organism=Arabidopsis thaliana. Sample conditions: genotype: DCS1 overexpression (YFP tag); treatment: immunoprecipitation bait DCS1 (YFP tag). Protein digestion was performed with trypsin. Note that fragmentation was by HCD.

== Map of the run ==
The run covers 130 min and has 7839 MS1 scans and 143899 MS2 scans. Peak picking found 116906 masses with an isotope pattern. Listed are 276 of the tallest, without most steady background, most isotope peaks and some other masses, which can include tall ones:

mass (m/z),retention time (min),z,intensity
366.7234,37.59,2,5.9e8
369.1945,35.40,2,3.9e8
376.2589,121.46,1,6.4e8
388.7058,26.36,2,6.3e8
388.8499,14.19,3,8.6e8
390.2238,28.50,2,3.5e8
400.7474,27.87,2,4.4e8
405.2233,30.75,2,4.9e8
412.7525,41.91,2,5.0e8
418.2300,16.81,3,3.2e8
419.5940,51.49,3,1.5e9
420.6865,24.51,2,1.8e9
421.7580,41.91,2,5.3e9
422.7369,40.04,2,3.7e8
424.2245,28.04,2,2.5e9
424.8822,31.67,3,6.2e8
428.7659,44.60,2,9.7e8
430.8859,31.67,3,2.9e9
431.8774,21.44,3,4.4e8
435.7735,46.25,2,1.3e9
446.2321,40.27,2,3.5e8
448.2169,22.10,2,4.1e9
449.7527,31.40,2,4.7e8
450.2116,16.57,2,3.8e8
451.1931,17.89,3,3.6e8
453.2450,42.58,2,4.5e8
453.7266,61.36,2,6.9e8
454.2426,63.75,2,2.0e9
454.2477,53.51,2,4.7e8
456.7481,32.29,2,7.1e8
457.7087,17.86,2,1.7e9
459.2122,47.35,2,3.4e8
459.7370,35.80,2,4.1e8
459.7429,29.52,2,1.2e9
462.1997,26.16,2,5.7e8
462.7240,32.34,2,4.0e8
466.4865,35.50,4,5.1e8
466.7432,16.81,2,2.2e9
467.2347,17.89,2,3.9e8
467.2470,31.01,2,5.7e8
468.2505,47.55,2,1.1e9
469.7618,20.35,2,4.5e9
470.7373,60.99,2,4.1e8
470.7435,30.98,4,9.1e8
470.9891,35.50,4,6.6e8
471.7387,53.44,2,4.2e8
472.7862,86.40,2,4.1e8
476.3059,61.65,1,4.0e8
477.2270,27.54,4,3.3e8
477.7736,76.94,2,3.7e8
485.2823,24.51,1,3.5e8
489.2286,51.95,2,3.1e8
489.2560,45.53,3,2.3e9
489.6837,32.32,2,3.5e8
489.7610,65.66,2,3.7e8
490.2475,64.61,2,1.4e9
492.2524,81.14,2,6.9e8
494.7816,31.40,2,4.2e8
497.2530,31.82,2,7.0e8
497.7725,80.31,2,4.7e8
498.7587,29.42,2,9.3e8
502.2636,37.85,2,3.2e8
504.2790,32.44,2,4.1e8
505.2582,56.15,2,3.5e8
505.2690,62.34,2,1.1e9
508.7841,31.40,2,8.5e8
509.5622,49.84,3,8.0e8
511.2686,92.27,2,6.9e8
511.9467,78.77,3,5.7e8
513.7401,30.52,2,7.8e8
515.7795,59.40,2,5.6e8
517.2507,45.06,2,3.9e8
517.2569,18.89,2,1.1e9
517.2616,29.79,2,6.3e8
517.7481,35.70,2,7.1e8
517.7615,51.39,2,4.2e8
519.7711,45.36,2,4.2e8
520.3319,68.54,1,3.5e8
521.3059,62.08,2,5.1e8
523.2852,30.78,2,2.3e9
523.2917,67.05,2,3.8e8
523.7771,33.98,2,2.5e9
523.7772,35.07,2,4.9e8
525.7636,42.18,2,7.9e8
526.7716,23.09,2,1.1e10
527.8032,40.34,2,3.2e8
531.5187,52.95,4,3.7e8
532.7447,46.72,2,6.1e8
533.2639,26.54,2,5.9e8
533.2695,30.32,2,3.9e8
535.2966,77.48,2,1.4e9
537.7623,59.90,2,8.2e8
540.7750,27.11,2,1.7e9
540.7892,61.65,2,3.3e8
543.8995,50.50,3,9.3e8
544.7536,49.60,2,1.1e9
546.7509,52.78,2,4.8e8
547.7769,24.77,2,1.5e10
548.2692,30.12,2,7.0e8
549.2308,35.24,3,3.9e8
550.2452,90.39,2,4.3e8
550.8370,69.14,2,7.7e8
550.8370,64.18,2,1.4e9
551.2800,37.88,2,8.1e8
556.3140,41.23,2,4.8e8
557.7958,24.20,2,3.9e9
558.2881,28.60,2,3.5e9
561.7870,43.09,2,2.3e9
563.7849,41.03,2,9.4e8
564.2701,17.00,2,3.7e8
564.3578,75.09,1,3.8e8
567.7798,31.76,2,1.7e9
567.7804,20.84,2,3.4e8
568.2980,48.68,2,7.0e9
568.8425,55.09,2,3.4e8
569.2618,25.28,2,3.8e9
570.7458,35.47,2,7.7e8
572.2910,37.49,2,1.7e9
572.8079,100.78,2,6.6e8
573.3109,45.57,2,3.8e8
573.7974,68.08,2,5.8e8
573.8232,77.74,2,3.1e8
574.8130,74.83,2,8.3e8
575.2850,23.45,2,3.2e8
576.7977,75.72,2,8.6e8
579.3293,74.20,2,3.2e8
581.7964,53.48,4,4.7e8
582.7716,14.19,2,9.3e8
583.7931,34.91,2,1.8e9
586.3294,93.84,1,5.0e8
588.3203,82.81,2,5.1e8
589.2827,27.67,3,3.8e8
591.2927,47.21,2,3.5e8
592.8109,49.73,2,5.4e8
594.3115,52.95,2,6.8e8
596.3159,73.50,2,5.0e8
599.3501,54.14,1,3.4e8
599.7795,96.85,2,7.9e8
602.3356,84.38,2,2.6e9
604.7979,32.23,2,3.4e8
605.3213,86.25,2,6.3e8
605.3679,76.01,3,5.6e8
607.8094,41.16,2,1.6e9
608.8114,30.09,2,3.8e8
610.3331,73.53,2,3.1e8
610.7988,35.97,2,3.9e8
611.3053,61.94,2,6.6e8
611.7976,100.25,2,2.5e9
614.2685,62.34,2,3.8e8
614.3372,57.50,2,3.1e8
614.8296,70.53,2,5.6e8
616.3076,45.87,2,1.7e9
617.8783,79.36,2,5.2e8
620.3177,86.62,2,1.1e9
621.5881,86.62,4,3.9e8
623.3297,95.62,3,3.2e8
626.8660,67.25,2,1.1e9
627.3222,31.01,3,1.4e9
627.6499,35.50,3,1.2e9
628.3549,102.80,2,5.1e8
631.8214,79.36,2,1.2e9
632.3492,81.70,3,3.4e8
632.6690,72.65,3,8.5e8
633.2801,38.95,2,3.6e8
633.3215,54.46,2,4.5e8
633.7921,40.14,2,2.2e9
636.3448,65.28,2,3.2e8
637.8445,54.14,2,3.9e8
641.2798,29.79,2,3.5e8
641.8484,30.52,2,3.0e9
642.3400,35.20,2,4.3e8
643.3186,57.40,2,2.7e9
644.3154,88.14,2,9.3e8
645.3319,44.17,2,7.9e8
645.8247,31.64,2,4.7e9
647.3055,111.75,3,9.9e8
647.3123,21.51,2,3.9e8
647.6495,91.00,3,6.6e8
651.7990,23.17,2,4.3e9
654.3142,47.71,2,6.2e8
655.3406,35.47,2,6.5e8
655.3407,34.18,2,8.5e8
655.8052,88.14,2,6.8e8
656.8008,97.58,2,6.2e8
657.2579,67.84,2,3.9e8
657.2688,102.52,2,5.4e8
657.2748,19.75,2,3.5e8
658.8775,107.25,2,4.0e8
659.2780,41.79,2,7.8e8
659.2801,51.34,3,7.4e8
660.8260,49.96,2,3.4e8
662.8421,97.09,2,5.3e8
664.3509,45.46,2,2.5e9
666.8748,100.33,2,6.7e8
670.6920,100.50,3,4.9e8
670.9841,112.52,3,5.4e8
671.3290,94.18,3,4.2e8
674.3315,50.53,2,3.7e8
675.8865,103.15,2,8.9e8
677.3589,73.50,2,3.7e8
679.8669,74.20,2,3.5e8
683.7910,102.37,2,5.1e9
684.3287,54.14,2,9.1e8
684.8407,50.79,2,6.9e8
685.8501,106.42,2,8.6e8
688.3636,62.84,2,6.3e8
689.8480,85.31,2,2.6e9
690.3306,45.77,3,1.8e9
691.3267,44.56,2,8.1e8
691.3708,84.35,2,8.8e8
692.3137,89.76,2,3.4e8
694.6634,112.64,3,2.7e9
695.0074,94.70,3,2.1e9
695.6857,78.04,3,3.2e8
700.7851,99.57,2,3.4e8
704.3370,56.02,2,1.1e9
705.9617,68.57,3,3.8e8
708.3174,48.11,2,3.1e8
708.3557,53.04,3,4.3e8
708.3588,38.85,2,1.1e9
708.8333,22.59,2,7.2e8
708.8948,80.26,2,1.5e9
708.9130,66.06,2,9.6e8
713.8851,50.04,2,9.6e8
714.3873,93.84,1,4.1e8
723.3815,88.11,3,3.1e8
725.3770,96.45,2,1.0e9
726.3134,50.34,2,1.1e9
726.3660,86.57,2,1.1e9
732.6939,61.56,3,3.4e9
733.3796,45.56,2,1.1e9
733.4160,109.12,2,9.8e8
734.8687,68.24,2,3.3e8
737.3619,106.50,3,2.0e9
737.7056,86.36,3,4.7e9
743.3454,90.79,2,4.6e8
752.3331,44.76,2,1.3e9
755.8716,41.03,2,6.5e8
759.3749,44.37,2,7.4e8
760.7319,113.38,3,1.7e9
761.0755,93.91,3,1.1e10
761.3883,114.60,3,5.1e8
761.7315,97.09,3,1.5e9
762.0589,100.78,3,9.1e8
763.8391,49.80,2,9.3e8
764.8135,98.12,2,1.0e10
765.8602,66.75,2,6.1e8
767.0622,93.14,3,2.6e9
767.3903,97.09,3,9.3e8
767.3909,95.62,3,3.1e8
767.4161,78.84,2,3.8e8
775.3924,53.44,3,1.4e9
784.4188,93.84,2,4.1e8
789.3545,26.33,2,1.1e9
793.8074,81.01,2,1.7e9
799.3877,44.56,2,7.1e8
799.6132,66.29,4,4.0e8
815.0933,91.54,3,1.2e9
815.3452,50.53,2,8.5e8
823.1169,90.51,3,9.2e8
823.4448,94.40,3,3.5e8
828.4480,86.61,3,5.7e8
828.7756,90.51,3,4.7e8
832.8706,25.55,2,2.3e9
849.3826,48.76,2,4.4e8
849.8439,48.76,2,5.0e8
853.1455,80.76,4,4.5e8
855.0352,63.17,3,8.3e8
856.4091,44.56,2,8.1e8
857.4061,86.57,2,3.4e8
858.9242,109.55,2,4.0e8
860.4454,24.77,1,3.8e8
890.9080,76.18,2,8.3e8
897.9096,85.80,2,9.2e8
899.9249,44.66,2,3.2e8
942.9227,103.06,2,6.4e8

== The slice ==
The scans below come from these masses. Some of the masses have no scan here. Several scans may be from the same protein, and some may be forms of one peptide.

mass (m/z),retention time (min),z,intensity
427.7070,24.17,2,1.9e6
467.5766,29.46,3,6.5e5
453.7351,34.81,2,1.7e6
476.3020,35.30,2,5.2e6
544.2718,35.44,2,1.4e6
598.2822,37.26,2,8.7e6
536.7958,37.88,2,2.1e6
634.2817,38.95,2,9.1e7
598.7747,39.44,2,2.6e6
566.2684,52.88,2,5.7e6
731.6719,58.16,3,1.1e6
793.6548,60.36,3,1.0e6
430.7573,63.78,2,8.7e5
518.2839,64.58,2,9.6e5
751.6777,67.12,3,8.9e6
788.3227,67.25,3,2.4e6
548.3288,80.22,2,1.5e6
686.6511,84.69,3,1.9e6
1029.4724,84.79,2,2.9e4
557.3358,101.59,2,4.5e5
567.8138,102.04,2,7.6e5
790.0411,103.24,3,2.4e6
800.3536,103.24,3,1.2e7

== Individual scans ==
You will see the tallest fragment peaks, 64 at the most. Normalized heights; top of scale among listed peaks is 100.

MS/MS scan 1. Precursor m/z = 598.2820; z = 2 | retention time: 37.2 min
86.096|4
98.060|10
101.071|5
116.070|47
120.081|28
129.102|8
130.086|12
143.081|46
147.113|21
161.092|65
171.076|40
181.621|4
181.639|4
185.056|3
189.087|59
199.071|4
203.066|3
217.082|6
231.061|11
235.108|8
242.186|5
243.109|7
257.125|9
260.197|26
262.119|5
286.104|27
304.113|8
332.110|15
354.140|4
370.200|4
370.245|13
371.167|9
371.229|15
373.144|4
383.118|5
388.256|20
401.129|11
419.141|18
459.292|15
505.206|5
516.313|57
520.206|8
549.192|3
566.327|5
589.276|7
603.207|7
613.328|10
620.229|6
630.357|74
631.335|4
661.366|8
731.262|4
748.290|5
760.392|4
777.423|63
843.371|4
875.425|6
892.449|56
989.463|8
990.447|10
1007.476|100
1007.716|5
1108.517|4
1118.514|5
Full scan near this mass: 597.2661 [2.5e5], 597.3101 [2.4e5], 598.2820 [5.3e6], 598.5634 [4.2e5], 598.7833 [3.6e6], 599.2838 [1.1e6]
Peak labels:
86.096 L/I immonium
101.071 Q immonium
120.081 F immonium
129.102 y1-H2O
130.086 y1-NH3
147.113 y1
161.092 a2
171.076 b2-H2O
189.087 b2
199.071 internal TD-H2O
203.066 internal DD-CO
217.082 internal TD
231.061 internal DD
242.186 y2-H2O
243.109 internal NGA
257.125 internal GAQ
260.197 y2
262.119 internal FN
286.104 b3-H2O
304.113 b3
332.110 internal TDD
370.245 y3-H2O
371.167 internal NGAQ
371.229 y3-NH3
388.256 y3
401.129 b4-H2O
419.141 b4
459.292 y4
516.313 y5
589.276 precursor-H2O²⁺
613.328 y6-NH3
630.357 y6
760.392 y7-NH3
777.423 y7
875.425 y8-NH3
892.449 y8
989.463 y9-H2O
990.447 y9-NH3
1007.476 y9
1108.517 y10
Interpretation: STDDFNGAQLK
Match probability: 99%
Protein: 26S proteasome regulatory subunit 6A homolog A (RPT5A, Q9SEI2) (or a close relative)

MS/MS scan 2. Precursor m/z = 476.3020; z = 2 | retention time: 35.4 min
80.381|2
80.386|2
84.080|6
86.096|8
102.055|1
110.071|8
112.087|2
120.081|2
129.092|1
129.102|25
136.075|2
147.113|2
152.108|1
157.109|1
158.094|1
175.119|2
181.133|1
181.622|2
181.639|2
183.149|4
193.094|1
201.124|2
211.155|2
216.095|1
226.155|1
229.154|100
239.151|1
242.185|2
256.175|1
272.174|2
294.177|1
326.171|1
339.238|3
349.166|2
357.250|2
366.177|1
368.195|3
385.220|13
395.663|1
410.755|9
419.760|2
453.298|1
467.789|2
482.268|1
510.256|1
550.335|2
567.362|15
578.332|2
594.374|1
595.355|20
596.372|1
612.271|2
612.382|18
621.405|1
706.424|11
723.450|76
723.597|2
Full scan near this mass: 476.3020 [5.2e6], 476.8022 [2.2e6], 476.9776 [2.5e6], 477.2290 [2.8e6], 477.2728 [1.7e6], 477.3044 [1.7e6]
Peak labels:
84.080 K-NH3 immonium
86.096 L/I immonium
102.055 E immonium
112.087 R-NH3 immonium
226.155 internal KP
229.154 y2
239.151 b2-NH3
242.185 internal LK
256.175 b2
326.171 internal VEP
339.238 y3-H2O
357.250 y3
368.195 b3-NH3
385.220 b3
410.755 b7²⁺
467.789 precursor-NH3²⁺
482.268 b4
567.362 a5
578.332 b5-NH3
595.355 b5
706.424 b6-NH3
723.450 b6
Interpretation: RVEPLKPL
Match probability: 99%
Protein: NADPH--cytochrome P450 reductase 2 (ATR2, Q9SUM3)

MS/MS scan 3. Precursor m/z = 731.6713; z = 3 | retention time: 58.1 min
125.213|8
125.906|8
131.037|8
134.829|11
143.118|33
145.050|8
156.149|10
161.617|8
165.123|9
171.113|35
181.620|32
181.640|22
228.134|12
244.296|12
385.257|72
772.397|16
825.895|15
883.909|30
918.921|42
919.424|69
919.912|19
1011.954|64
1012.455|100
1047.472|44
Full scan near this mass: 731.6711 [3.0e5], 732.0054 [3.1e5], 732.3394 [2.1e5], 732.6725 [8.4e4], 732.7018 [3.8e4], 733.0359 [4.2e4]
Peak labels:
143.118 a2
171.113 b2
228.134 b3
385.257 y3
772.397 y7
825.895 y14²⁺
918.921 y16²⁺
919.424 y16²⁺ iso1
1011.954 y18²⁺
1012.455 y18²⁺ iso1
1047.472 y19²⁺
Interpretation: VAGEADDYERESVNASDPLR
Match probability: 90%
Protein: Transcription elongation factor TFIIS (TFIIS, Q9ZVH8)

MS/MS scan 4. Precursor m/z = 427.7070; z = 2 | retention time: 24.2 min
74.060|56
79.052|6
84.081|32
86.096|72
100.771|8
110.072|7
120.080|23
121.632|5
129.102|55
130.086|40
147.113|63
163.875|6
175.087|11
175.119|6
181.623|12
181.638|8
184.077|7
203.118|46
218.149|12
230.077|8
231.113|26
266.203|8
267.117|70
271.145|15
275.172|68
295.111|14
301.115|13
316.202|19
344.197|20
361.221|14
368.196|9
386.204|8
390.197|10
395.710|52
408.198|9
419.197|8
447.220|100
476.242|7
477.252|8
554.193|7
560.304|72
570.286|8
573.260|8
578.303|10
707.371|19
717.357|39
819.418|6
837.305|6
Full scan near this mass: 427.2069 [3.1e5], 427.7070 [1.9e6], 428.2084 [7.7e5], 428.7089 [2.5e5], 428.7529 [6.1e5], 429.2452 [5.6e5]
Peak labels:
84.081 K-NH3 immonium
86.096 L/I immonium
120.080 F immonium
129.102 y1-H2O
130.086 y1-NH3
147.113 y1
218.149 y2
230.077 internal GDG
231.113 b2-CH4SO
267.117 a2
275.172 y3
295.111 b2
301.115 internal GDGA
344.197 b3-CH4SO
390.197 y4
395.710 precursor-CH4SO²⁺
408.198 b3
419.197 precursor-NH3²⁺
447.220 y5
560.304 y6
707.371 y7
Interpretation: M[Oxidation]FIGDGAK
Match probability: 99%
Protein: 26S proteasome regulatory subunit 6A homolog A (RPT5A, Q9SEI2) (or a close relative)

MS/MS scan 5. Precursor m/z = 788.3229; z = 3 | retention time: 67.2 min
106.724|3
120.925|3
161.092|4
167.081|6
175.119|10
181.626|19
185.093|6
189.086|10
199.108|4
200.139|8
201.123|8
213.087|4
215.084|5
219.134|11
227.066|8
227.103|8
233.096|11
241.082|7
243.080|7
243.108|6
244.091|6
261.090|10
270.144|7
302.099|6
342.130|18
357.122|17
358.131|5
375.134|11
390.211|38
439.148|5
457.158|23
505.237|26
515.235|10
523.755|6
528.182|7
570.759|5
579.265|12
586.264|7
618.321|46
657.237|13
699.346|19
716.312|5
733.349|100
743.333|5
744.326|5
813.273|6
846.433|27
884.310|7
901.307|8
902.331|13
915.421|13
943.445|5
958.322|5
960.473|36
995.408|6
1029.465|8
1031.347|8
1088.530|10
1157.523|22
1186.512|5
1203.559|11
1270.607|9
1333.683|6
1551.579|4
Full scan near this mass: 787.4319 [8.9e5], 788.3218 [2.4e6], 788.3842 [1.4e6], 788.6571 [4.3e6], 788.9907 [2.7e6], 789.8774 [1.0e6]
Peak labels:
175.119 y1
199.108 internal PE-CO
227.103 internal PE
233.096 a2
243.080 b2-H2O
243.108 internal GAN
244.091 internal DGA
261.090 b2
302.099 internal DDA
342.130 internal PED
357.122 b3-H2O
375.134 b3
390.211 y3
457.158 internal PEDD
505.237 y4
618.321 y5
657.237 internal PEDDAE
733.349 y6
813.273 b7-H2O
846.433 y7
884.310 b8-H2O
943.445 y8-NH3
960.473 y8
1088.530 y10
1203.559 y11
Interpretation: EMNPEDDAEEDGANIDLDSQR
Match probability: 99%
Protein: 26S proteasome regulatory subunit 6A homolog A (RPT5A, Q9SEI2)

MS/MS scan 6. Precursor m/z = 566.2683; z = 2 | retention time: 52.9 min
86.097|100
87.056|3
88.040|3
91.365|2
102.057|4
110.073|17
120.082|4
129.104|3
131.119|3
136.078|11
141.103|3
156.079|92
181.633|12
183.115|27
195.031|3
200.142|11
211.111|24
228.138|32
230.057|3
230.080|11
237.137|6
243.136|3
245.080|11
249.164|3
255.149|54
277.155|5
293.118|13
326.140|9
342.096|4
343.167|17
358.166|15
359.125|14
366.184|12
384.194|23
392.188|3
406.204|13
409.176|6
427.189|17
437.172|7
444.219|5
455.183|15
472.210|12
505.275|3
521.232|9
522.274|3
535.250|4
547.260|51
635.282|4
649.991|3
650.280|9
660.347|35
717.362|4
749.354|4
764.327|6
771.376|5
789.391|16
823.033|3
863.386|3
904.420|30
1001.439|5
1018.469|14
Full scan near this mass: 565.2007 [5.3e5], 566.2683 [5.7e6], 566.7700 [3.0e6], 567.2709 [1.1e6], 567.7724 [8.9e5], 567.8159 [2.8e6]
Peak labels: none made
Interpretation: unknown

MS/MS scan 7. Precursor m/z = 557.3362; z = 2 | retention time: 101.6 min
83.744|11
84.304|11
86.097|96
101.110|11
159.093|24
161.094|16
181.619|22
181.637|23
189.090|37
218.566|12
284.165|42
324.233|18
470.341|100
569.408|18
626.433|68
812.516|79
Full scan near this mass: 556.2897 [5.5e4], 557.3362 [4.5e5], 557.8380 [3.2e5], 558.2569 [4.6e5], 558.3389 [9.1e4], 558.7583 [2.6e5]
Peak labels:
86.097 L/I immonium
101.110 K immonium
159.093 W immonium
161.094 a2
189.090 b2
284.165 b3-H2O
324.233 internal PLL
470.341 y4
569.408 y5
626.433 y6
812.516 y7
Interpretation: TSIWGVPLLK
Match probability: 99%
Protein: Patellin-5 (PATL5, Q9M0R2)

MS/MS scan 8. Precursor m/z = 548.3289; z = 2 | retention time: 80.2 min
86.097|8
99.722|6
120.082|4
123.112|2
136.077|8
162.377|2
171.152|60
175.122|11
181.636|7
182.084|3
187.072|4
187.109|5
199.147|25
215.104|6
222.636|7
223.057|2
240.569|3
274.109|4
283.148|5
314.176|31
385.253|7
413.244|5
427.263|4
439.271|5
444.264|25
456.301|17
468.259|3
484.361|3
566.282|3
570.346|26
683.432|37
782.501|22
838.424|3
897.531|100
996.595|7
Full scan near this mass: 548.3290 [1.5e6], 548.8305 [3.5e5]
Peak labels:
86.097 L/I immonium
171.152 a2
175.122 y1
187.109 internal VD-CO
199.147 b2
215.104 internal VD
314.176 b3
385.253 a4
413.244 b4
427.263 internal VDVL
439.271 y4-NH3
456.301 y4
570.346 y5
683.432 y6
782.501 y7
897.531 y8
996.595 y9
Interpretation: VVDVLNPLAR
Match probability: 99%
Protein: Chlorophyllide a oxygenase, chloroplastic (CAO, Q9MBA1)

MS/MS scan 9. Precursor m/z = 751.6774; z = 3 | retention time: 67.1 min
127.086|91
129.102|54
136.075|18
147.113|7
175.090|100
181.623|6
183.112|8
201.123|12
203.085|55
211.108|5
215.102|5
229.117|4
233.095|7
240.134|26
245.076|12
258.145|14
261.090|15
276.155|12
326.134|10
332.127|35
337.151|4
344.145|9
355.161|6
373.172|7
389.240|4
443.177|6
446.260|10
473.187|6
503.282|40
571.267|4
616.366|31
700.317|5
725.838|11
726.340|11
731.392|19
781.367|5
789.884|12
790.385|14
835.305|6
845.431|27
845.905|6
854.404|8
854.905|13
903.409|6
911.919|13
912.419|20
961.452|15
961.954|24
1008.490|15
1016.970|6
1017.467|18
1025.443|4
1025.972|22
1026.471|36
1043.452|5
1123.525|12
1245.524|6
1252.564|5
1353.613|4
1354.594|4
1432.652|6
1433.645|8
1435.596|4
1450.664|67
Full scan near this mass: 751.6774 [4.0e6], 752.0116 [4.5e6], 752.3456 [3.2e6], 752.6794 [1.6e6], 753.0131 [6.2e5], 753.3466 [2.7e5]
Peak labels:
129.102 y1-H2O
136.075 Y immonium
147.113 y1
175.090 a2
201.123 internal EV-CO
203.085 b2
211.108 internal EV-H2O
215.102 internal VD
229.117 internal EV
233.095 internal ME-CO
245.076 internal DE
258.145 y2-H2O
261.090 internal ME
276.155 y2
326.134 internal EVD-H2O
332.127 b3
344.145 internal EVD
355.161 internal DEK-H2O
373.172 internal DEK
389.240 y3
443.177 internal PTED
446.260 y4
473.187 internal EVDE
503.282 y5
616.366 y6
725.838 y13²⁺
726.340 y13²⁺ iso1
731.392 y7
781.367 y14-NH3²⁺
789.884 y14²⁺
790.385 y14²⁺ iso1
845.431 y8
854.404 y15²⁺
854.905 y15²⁺ iso1
903.409 y16-NH3²⁺
911.919 y16²⁺
912.419 y16²⁺ iso1
961.452 y17²⁺
961.954 y17²⁺ iso1
1008.490 y9
1016.970 y18-H2O²⁺
1017.467 y18-NH3²⁺
1025.972 y18²⁺
1026.471 y18²⁺ iso1
1123.525 y10
1245.524 b11
1252.564 y11
1353.613 y12
1432.652 y13-H2O
1433.645 y13-NH3
1450.664 y13
Interpretation: AMEVDEKPTEDYNDIGGLEK
Match probability: 99%
Protein: 26S proteasome regulatory subunit 6A homolog A (RPT5A, Q9SEI2) (or a close relative)

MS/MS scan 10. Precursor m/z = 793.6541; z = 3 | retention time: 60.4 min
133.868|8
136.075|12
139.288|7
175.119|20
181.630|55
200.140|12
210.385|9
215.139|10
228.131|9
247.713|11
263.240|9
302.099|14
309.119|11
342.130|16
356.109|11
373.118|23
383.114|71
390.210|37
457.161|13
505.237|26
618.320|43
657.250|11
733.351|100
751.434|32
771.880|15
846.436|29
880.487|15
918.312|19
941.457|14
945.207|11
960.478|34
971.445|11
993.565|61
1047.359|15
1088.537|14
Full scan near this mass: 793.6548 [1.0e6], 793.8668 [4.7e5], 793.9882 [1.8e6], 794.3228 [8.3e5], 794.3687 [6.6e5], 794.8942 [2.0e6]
Relative to scan 5, the neutral mass is about 15.99 Da heavier. Shared peaks include that scan's y1, y3, y4, y5, y6, y7, y8 and y10.
Peak labels:
175.119 y1
302.099 internal DDA
342.130 internal PED
373.118 b3-H2O
390.210 y3
457.161 internal PEDD
505.237 y4
618.320 y5
733.351 y6
846.436 y7
918.312 b8
960.478 y8
1047.359 b9
1088.537 y10
Interpretation: EM[Oxidation]NPEDDAEEDGANIDLDSQR
Match probability: 99%
Protein: 26S proteasome regulatory subunit 6A homolog A (RPT5A, Q9SEI2)

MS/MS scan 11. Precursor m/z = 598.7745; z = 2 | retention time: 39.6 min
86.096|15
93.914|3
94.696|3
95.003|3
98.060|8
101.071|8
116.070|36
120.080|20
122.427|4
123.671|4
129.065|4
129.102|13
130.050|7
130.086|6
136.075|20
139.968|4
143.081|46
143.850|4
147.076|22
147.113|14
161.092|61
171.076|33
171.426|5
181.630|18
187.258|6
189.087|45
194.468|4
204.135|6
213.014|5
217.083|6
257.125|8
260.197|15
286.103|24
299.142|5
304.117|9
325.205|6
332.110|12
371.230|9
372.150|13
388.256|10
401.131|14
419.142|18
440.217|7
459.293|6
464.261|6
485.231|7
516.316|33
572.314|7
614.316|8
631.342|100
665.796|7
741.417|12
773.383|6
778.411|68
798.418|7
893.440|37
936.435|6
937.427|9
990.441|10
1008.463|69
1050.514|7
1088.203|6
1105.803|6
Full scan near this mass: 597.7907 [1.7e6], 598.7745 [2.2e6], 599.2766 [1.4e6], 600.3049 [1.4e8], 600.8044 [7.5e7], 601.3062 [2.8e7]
Relative to scan 1, this peptide measures about 0.98 Da heavier. The peaks in common include that scan's b2, b3, b4, y1, y2, y3, y4 and y5. Shifted by that mass: that scan's y6 to 631.342, y7 to 778.411, y8 to 893.440, y9 to 1008.463.
Peak labels:
86.096 L/I immonium
101.071 Q immonium
120.080 F immonium
129.065 internal GA
129.102 y1-H2O
130.086 y1-NH3
147.113 y1
161.092 a2
171.076 b2-H2O
189.087 b2
217.083 internal TD
257.125 internal GAQ
260.197 y2
286.103 b3-H2O
304.117 b3
332.110 internal TDD
371.230 y3-NH3
372.150 internal N[Deamidated]GAQ
388.256 y3
401.131 b4-H2O
419.142 b4
459.293 y4
516.316 y5
614.316 y6-NH3
631.342 y6
778.411 y7
893.440 y8
1008.463 y9
Interpretation: STDDFN[Deamidated]GAQLK
Match probability: 99%
Protein: 26S proteasome regulatory subunit 6A homolog A (RPT5A, Q9SEI2) (or a close relative)

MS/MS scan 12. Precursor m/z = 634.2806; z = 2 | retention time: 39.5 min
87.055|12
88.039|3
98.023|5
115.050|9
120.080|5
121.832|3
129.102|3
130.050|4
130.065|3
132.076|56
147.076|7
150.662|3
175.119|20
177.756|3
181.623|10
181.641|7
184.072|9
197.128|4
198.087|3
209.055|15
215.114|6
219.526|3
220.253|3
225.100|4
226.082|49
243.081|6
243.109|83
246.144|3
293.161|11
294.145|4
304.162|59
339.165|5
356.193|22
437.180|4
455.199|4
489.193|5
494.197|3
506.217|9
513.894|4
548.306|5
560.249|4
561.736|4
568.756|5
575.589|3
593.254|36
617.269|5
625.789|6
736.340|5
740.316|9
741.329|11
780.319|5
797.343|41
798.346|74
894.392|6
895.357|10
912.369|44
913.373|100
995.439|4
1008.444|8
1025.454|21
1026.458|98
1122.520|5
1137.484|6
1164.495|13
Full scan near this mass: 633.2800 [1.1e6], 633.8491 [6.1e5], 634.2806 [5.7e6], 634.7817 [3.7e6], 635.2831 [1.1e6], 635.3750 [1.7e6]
Peak labels:
87.055 a1
88.039 D immonium
120.080 F immonium
175.119 y1
215.114 a2
225.100 b2-H2O
226.082 b2-NH3
243.109 b2
304.162 y2
339.165 b3-NH3
356.193 b3
489.193 y4-NH3
506.217 y4
593.254 y5
740.316 y6
780.319 y7-NH3
797.343 y7
912.369 y8
1025.454 y9
Interpretation: NQLDGFSSDER
Match probability: 99%
Protein: 26S proteasome regulatory subunit 6A homolog A (RPT5A, Q9SEI2)

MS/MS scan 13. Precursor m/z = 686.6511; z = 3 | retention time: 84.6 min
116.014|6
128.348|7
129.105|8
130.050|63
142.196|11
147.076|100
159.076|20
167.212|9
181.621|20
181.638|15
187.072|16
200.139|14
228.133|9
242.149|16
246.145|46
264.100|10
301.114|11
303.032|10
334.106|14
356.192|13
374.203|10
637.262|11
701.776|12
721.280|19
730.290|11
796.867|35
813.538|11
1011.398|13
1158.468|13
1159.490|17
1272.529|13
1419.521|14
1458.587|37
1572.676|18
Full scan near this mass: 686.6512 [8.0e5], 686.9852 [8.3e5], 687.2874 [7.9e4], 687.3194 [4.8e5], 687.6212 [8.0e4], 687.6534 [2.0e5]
Peak labels:
130.050 y1-NH3
147.076 y1
159.076 a2
187.072 b2
228.133 y2-H2O
242.149 internal IQ
246.145 y2
301.114 internal NEG
356.192 y3-H2O
374.203 y3
721.280 b13-NH3²⁺
1011.398 b9
1158.468 b10
1272.529 b11
1458.587 b13
Interpretation: DATEVNHEDFNEGIIQVQ
Match probability: 90%
Protein: 26S proteasome regulatory subunit 6A homolog A (RPT5A, Q9SEI2) (or a close relative)

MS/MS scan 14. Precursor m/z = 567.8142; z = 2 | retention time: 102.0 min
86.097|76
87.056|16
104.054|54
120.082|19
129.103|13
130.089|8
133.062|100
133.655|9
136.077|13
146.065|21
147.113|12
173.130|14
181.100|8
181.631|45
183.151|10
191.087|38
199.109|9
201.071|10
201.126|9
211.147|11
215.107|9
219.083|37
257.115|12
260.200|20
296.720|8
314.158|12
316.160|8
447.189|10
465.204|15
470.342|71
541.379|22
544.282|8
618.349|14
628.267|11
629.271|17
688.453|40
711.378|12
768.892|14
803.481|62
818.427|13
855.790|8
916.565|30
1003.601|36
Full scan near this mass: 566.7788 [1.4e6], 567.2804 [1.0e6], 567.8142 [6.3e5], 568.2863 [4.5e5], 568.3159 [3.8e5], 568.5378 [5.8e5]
Peak labels:
86.097 L/I immonium
104.054 M immonium
120.082 F immonium
129.103 y1-H2O
130.089 y1-NH3
147.113 y1
173.130 internal SL-CO
183.151 internal PI-CO
191.087 a2
201.071 b2-H2O
201.126 internal SL
211.147 internal PI
219.083 b2
260.200 y2
314.158 b3-H2O
447.189 b4
470.342 y4
541.379 y5
688.453 y6
803.481 y7
916.565 y8
1003.601 y9
Interpretation: MSLDFAPILK
Match probability: 99%
Protein: Chlorophyllide a oxygenase, chloroplastic (CAO, Q9MBA1)

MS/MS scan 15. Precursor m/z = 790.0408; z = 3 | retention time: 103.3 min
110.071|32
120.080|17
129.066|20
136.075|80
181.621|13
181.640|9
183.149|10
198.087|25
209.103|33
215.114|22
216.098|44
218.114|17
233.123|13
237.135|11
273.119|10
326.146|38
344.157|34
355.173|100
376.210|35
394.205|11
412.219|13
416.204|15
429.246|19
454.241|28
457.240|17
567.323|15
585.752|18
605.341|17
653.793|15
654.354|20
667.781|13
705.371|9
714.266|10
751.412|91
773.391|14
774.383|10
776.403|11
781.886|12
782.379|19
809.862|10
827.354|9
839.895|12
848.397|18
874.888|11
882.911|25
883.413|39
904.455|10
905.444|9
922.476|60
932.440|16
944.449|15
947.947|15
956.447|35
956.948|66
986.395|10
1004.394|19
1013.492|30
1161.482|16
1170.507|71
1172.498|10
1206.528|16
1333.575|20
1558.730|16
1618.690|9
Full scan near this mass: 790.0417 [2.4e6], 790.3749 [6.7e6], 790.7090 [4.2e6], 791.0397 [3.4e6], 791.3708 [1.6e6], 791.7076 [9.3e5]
Peak labels: none made
Interpretation: not identified

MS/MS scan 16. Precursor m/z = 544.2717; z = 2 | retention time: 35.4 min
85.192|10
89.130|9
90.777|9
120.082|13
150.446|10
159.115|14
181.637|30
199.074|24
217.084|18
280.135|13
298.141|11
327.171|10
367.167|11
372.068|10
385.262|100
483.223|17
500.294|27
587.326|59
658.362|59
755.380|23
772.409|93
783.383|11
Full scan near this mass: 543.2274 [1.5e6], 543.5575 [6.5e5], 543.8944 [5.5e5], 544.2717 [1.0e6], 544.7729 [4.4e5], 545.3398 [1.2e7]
Peak labels:
199.074 b2-H2O
217.084 b2
298.141 b3-H2O
385.262 y3
483.223 b5-H2O
500.294 y4
587.326 y5
658.362 y6
755.380 y7-NH3
772.409 y7
Interpretation: ESVNASDPLR
Match probability: 99%
Protein: Transcription elongation factor TFIIS (TFIIS, Q9ZVH8)

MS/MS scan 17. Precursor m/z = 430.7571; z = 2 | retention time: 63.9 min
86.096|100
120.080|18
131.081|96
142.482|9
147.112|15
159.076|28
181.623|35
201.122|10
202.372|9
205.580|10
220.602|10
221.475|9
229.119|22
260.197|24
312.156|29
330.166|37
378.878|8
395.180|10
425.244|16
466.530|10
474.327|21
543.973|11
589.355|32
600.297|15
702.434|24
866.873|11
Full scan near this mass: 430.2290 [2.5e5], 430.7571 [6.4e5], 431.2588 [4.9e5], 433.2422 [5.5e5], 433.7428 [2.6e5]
Peak labels:
86.096 L/I immonium
131.081 a2
147.112 y1
159.076 b2
201.122 internal ID-CO
229.119 internal ID
260.197 y2
312.156 internal IDT-H2O
330.166 internal IDT
474.327 y4
589.355 y5
702.434 y6
Interpretation: SAIDTLLK
Match probability: 90%
Protein: At1g19690 (At1g19690, Q147R9)

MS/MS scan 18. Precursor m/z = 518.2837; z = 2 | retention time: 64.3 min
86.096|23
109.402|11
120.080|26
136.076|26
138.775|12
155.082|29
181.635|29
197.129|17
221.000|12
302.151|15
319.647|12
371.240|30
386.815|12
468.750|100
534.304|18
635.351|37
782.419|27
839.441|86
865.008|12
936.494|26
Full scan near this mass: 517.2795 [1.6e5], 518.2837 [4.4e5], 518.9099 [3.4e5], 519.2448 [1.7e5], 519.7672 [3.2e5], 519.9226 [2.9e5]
Peak labels:
120.080 F immonium
136.076 Y immonium
155.082 internal PG
197.129 b2
302.151 internal PGF
371.240 y3
468.750 y8²⁺
534.304 y4
635.351 y5
782.419 y6
839.441 y7
936.494 y8
Interpretation: VPGFTYPVR
Match probability: 99%
Protein: hypothetical protein (AT9943_LOCUS8134, A0A7G2EED8) (or a close relative)

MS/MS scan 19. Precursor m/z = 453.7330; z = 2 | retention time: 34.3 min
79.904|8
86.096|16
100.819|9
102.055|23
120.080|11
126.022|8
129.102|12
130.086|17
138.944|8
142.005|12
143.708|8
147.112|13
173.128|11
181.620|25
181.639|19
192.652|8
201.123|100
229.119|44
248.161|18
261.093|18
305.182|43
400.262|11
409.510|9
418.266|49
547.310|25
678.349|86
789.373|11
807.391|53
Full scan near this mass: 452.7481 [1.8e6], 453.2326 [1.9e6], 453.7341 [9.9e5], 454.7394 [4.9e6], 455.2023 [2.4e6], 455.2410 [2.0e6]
Peak labels:
86.096 L/I immonium
102.055 E immonium
129.102 y1-H2O
130.086 y1-NH3
147.112 y1
201.123 a2
229.119 b2
248.161 y2
261.093 internal EM
305.182 y3
418.266 y4
547.310 y5
678.349 y6
807.391 y7
Interpretation: VEMELGTK
Match probability: 99%
Protein: Succinate dehydrogenase subunit 5, mitochondrial (SDH5, Q9SX77)

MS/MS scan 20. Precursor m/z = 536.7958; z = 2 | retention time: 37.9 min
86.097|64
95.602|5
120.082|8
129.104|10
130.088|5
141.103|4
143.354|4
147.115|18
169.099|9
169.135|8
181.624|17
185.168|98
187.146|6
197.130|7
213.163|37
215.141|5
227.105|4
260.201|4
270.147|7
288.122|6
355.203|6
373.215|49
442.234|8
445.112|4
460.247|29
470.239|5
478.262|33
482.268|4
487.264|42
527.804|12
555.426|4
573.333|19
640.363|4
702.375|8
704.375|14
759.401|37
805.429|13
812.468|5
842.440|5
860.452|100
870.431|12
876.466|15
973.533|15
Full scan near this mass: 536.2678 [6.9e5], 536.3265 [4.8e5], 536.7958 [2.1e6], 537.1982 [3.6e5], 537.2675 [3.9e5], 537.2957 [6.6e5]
Peak labels:
86.097 L/I immonium
129.104 y1-H2O
130.088 y1-NH3
147.115 y1
185.168 a2
187.146 internal LT-CO
197.130 internal LT-H2O
213.163 b2
215.141 internal LT
227.105 internal PE
288.122 internal TGE
355.203 y3-H2O
373.215 y3
442.234 y4-H2O
460.247 y4
478.262 y9-H2O²⁺
482.268 b5-H2O
527.804 precursor-H2O²⁺
573.333 y5
702.375 y6
759.401 y7
842.440 y8-H2O
860.452 y8
973.533 y9
Interpretation: VLTGEISPEK
Match probability: 99%
Protein: Transcription elongation factor TFIIS (TFIIS, Q9ZVH8)

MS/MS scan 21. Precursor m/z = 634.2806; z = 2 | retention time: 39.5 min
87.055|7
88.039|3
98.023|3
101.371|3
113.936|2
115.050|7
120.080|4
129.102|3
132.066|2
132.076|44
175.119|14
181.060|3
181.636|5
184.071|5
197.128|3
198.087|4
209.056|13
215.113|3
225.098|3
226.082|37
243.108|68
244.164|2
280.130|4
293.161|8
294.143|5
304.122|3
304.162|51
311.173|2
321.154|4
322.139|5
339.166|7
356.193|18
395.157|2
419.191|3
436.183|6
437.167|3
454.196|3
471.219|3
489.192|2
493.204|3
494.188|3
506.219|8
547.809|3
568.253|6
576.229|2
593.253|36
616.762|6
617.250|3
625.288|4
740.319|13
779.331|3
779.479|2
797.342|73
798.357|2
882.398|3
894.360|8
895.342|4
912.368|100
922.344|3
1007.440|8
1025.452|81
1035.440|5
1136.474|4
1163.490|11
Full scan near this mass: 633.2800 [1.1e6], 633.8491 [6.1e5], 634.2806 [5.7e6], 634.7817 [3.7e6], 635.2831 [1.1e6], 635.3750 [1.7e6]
The same precursor as scan 12 and at about the same time. The peaks in common include scan 12's y1, y2, y4, y5, y6, y7, y8 and y9.
Peak labels:
87.055 a1
88.039 D immonium
120.080 F immonium
175.119 y1
215.113 a2
225.098 b2-H2O
226.082 b2-NH3
243.108 b2
304.162 y2
322.139 internal FSS
339.166 b3-NH3
356.193 b3
419.191 y3
437.167 internal FSSD
454.196 b4-NH3
471.219 b4
489.192 y4-NH3
506.219 y4
568.253 y10-H2O²⁺
576.229 y5-NH3
593.253 y5
740.319 y6
779.331 y7-H2O
797.342 y7
894.360 y8-H2O
895.342 y8-NH3
912.368 y8
1007.440 y9-H2O
1025.452 y9
1136.474 y10-NH3
Interpretation: NQLDGFSSDER
Match probability: 99%
Protein: 26S proteasome regulatory subunit 6A homolog A (RPT5A, Q9SEI2)

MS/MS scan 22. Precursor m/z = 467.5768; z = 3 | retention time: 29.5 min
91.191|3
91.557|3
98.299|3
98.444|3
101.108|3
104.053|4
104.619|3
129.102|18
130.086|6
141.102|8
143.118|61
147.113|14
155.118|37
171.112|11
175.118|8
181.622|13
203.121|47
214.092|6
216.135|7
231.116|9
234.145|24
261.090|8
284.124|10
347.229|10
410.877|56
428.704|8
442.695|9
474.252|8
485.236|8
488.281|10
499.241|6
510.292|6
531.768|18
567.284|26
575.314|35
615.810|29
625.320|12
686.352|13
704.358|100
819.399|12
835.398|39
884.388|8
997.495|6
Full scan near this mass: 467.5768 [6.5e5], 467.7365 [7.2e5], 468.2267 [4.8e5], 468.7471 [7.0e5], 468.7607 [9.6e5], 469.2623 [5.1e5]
Peak labels:
101.108 K immonium
129.102 y1-H2O
130.086 y1-NH3
143.118 a2
147.113 y1
171.112 b2
216.135 y2-H2O
234.145 y2
284.124 internal PAD
347.229 y3
410.877 y11³⁺
474.252 y8²⁺
510.292 y4
531.768 y9²⁺
567.284 y10²⁺
615.810 y11²⁺
625.320 y5
819.399 y7
Interpretation: GLPADKGHDYLSK
Match probability: 99%
Protein: Serine/threonine protein phosphatase 2A 55 kDa regulatory subunit B beta isoform (PP2AB2, Q39247)

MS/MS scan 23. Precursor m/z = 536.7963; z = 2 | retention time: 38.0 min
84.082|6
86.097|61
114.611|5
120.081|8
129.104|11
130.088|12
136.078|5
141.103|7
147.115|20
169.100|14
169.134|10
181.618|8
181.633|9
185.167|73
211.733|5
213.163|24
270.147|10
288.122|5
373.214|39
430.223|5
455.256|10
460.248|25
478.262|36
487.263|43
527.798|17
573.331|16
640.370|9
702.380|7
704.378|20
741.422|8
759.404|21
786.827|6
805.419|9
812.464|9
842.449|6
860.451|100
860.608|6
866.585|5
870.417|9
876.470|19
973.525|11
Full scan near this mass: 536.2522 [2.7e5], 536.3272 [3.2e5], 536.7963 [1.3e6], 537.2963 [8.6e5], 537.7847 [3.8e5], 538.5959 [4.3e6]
Same precursor as scan 20 and at about the same time. Shared peaks include that scan's y1, y3, y4, y5, y6, y7, y8 and y9.
Peak labels:
84.082 K-NH3 immonium
86.097 L/I immonium
129.104 y1-H2O
130.088 y1-NH3
147.115 y1
185.167 a2
213.163 b2
288.122 internal TGE
373.214 y3
460.248 y4
478.262 y9-H2O²⁺
487.263 y9²⁺
527.798 precursor-H2O²⁺
573.331 y5
702.380 y6
759.404 y7
842.449 y8-H2O
860.451 y8
973.525 y9
Interpretation: VLTGEISPEK
Match probability: 99%
Protein: Transcription elongation factor TFIIS (TFIIS, Q9ZVH8)

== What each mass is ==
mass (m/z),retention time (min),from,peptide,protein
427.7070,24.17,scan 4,M[Oxidation]FIGDGAK,RPT5A (or a close relative)
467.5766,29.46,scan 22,GLPADKGHDYLSK,PP2AB2
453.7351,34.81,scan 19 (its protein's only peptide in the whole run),VEMELGTK,SDH5 (rests on one peptide)
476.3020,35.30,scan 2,RVEPLKPL,ATR2
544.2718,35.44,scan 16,ESVNASDPLR,TFIIS
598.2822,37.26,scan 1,STDDFNGAQLK,RPT5A (or a close relative)
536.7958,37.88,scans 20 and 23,VLTGEISPEK,TFIIS
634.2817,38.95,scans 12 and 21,NQLDGFSSDER,RPT5A
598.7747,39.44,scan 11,STDDFN[Deamidated]GAQLK,RPT5A (or a close relative)
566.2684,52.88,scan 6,unassigned,-
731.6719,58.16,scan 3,VAGEADDYERESVNASDPLR,TFIIS
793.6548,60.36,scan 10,EM[Oxidation]NPEDDAEEDGANIDLDSQR,RPT5A
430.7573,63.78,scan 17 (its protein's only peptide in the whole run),SAIDTLLK,At1g19690 (Q147R9) (rests on one peptide)
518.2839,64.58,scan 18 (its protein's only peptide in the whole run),VPGFTYPVR,hypothetical protein (A0A7G2EED8) (or a close relative) (rests on one peptide)
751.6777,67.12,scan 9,AMEVDEKPTEDYNDIGGLEK,RPT5A (or a close relative)
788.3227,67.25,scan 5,EMNPEDDAEEDGANIDLDSQR,RPT5A
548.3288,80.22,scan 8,VVDVLNPLAR,CAO
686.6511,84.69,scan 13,DATEVNHEDFNEGIIQVQ,RPT5A (or a close relative)
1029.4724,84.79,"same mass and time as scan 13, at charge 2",DATEVNHEDFNEGIIQVQ,RPT5A (or a close relative)
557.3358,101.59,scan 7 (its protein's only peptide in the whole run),TSIWGVPLLK,PATL5 (rests on one peptide)
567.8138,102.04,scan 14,MSLDFAPILK,CAO
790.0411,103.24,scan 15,unassigned,-
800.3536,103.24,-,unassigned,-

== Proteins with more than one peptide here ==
- Scans 1, 4, 5, 9, 10, 11, 12, 13 and 21: 6 peptides of 26S proteasome regulatory subunit 6A homolog A (RPT5A, Q9SEI2). These scans cover residues 82-102, 159-178, 244-251, 300-310, 372-382 and 396-413 of its 424 residues. 4 of the peptides could also come from a close relative.
- Scans 3, 16, 20 and 23: 3 peptides of Transcription elongation factor TFIIS (TFIIS, Q9ZVH8). These scans cover residues 225-244 and 287-296 of its 378 residues.
- Scans 8 and 14: 2 peptides of Chlorophyllide a oxygenase, chloroplastic (CAO, Q9MBA1). These scans cover residues 109-118 and 458-467 of its 536 residues.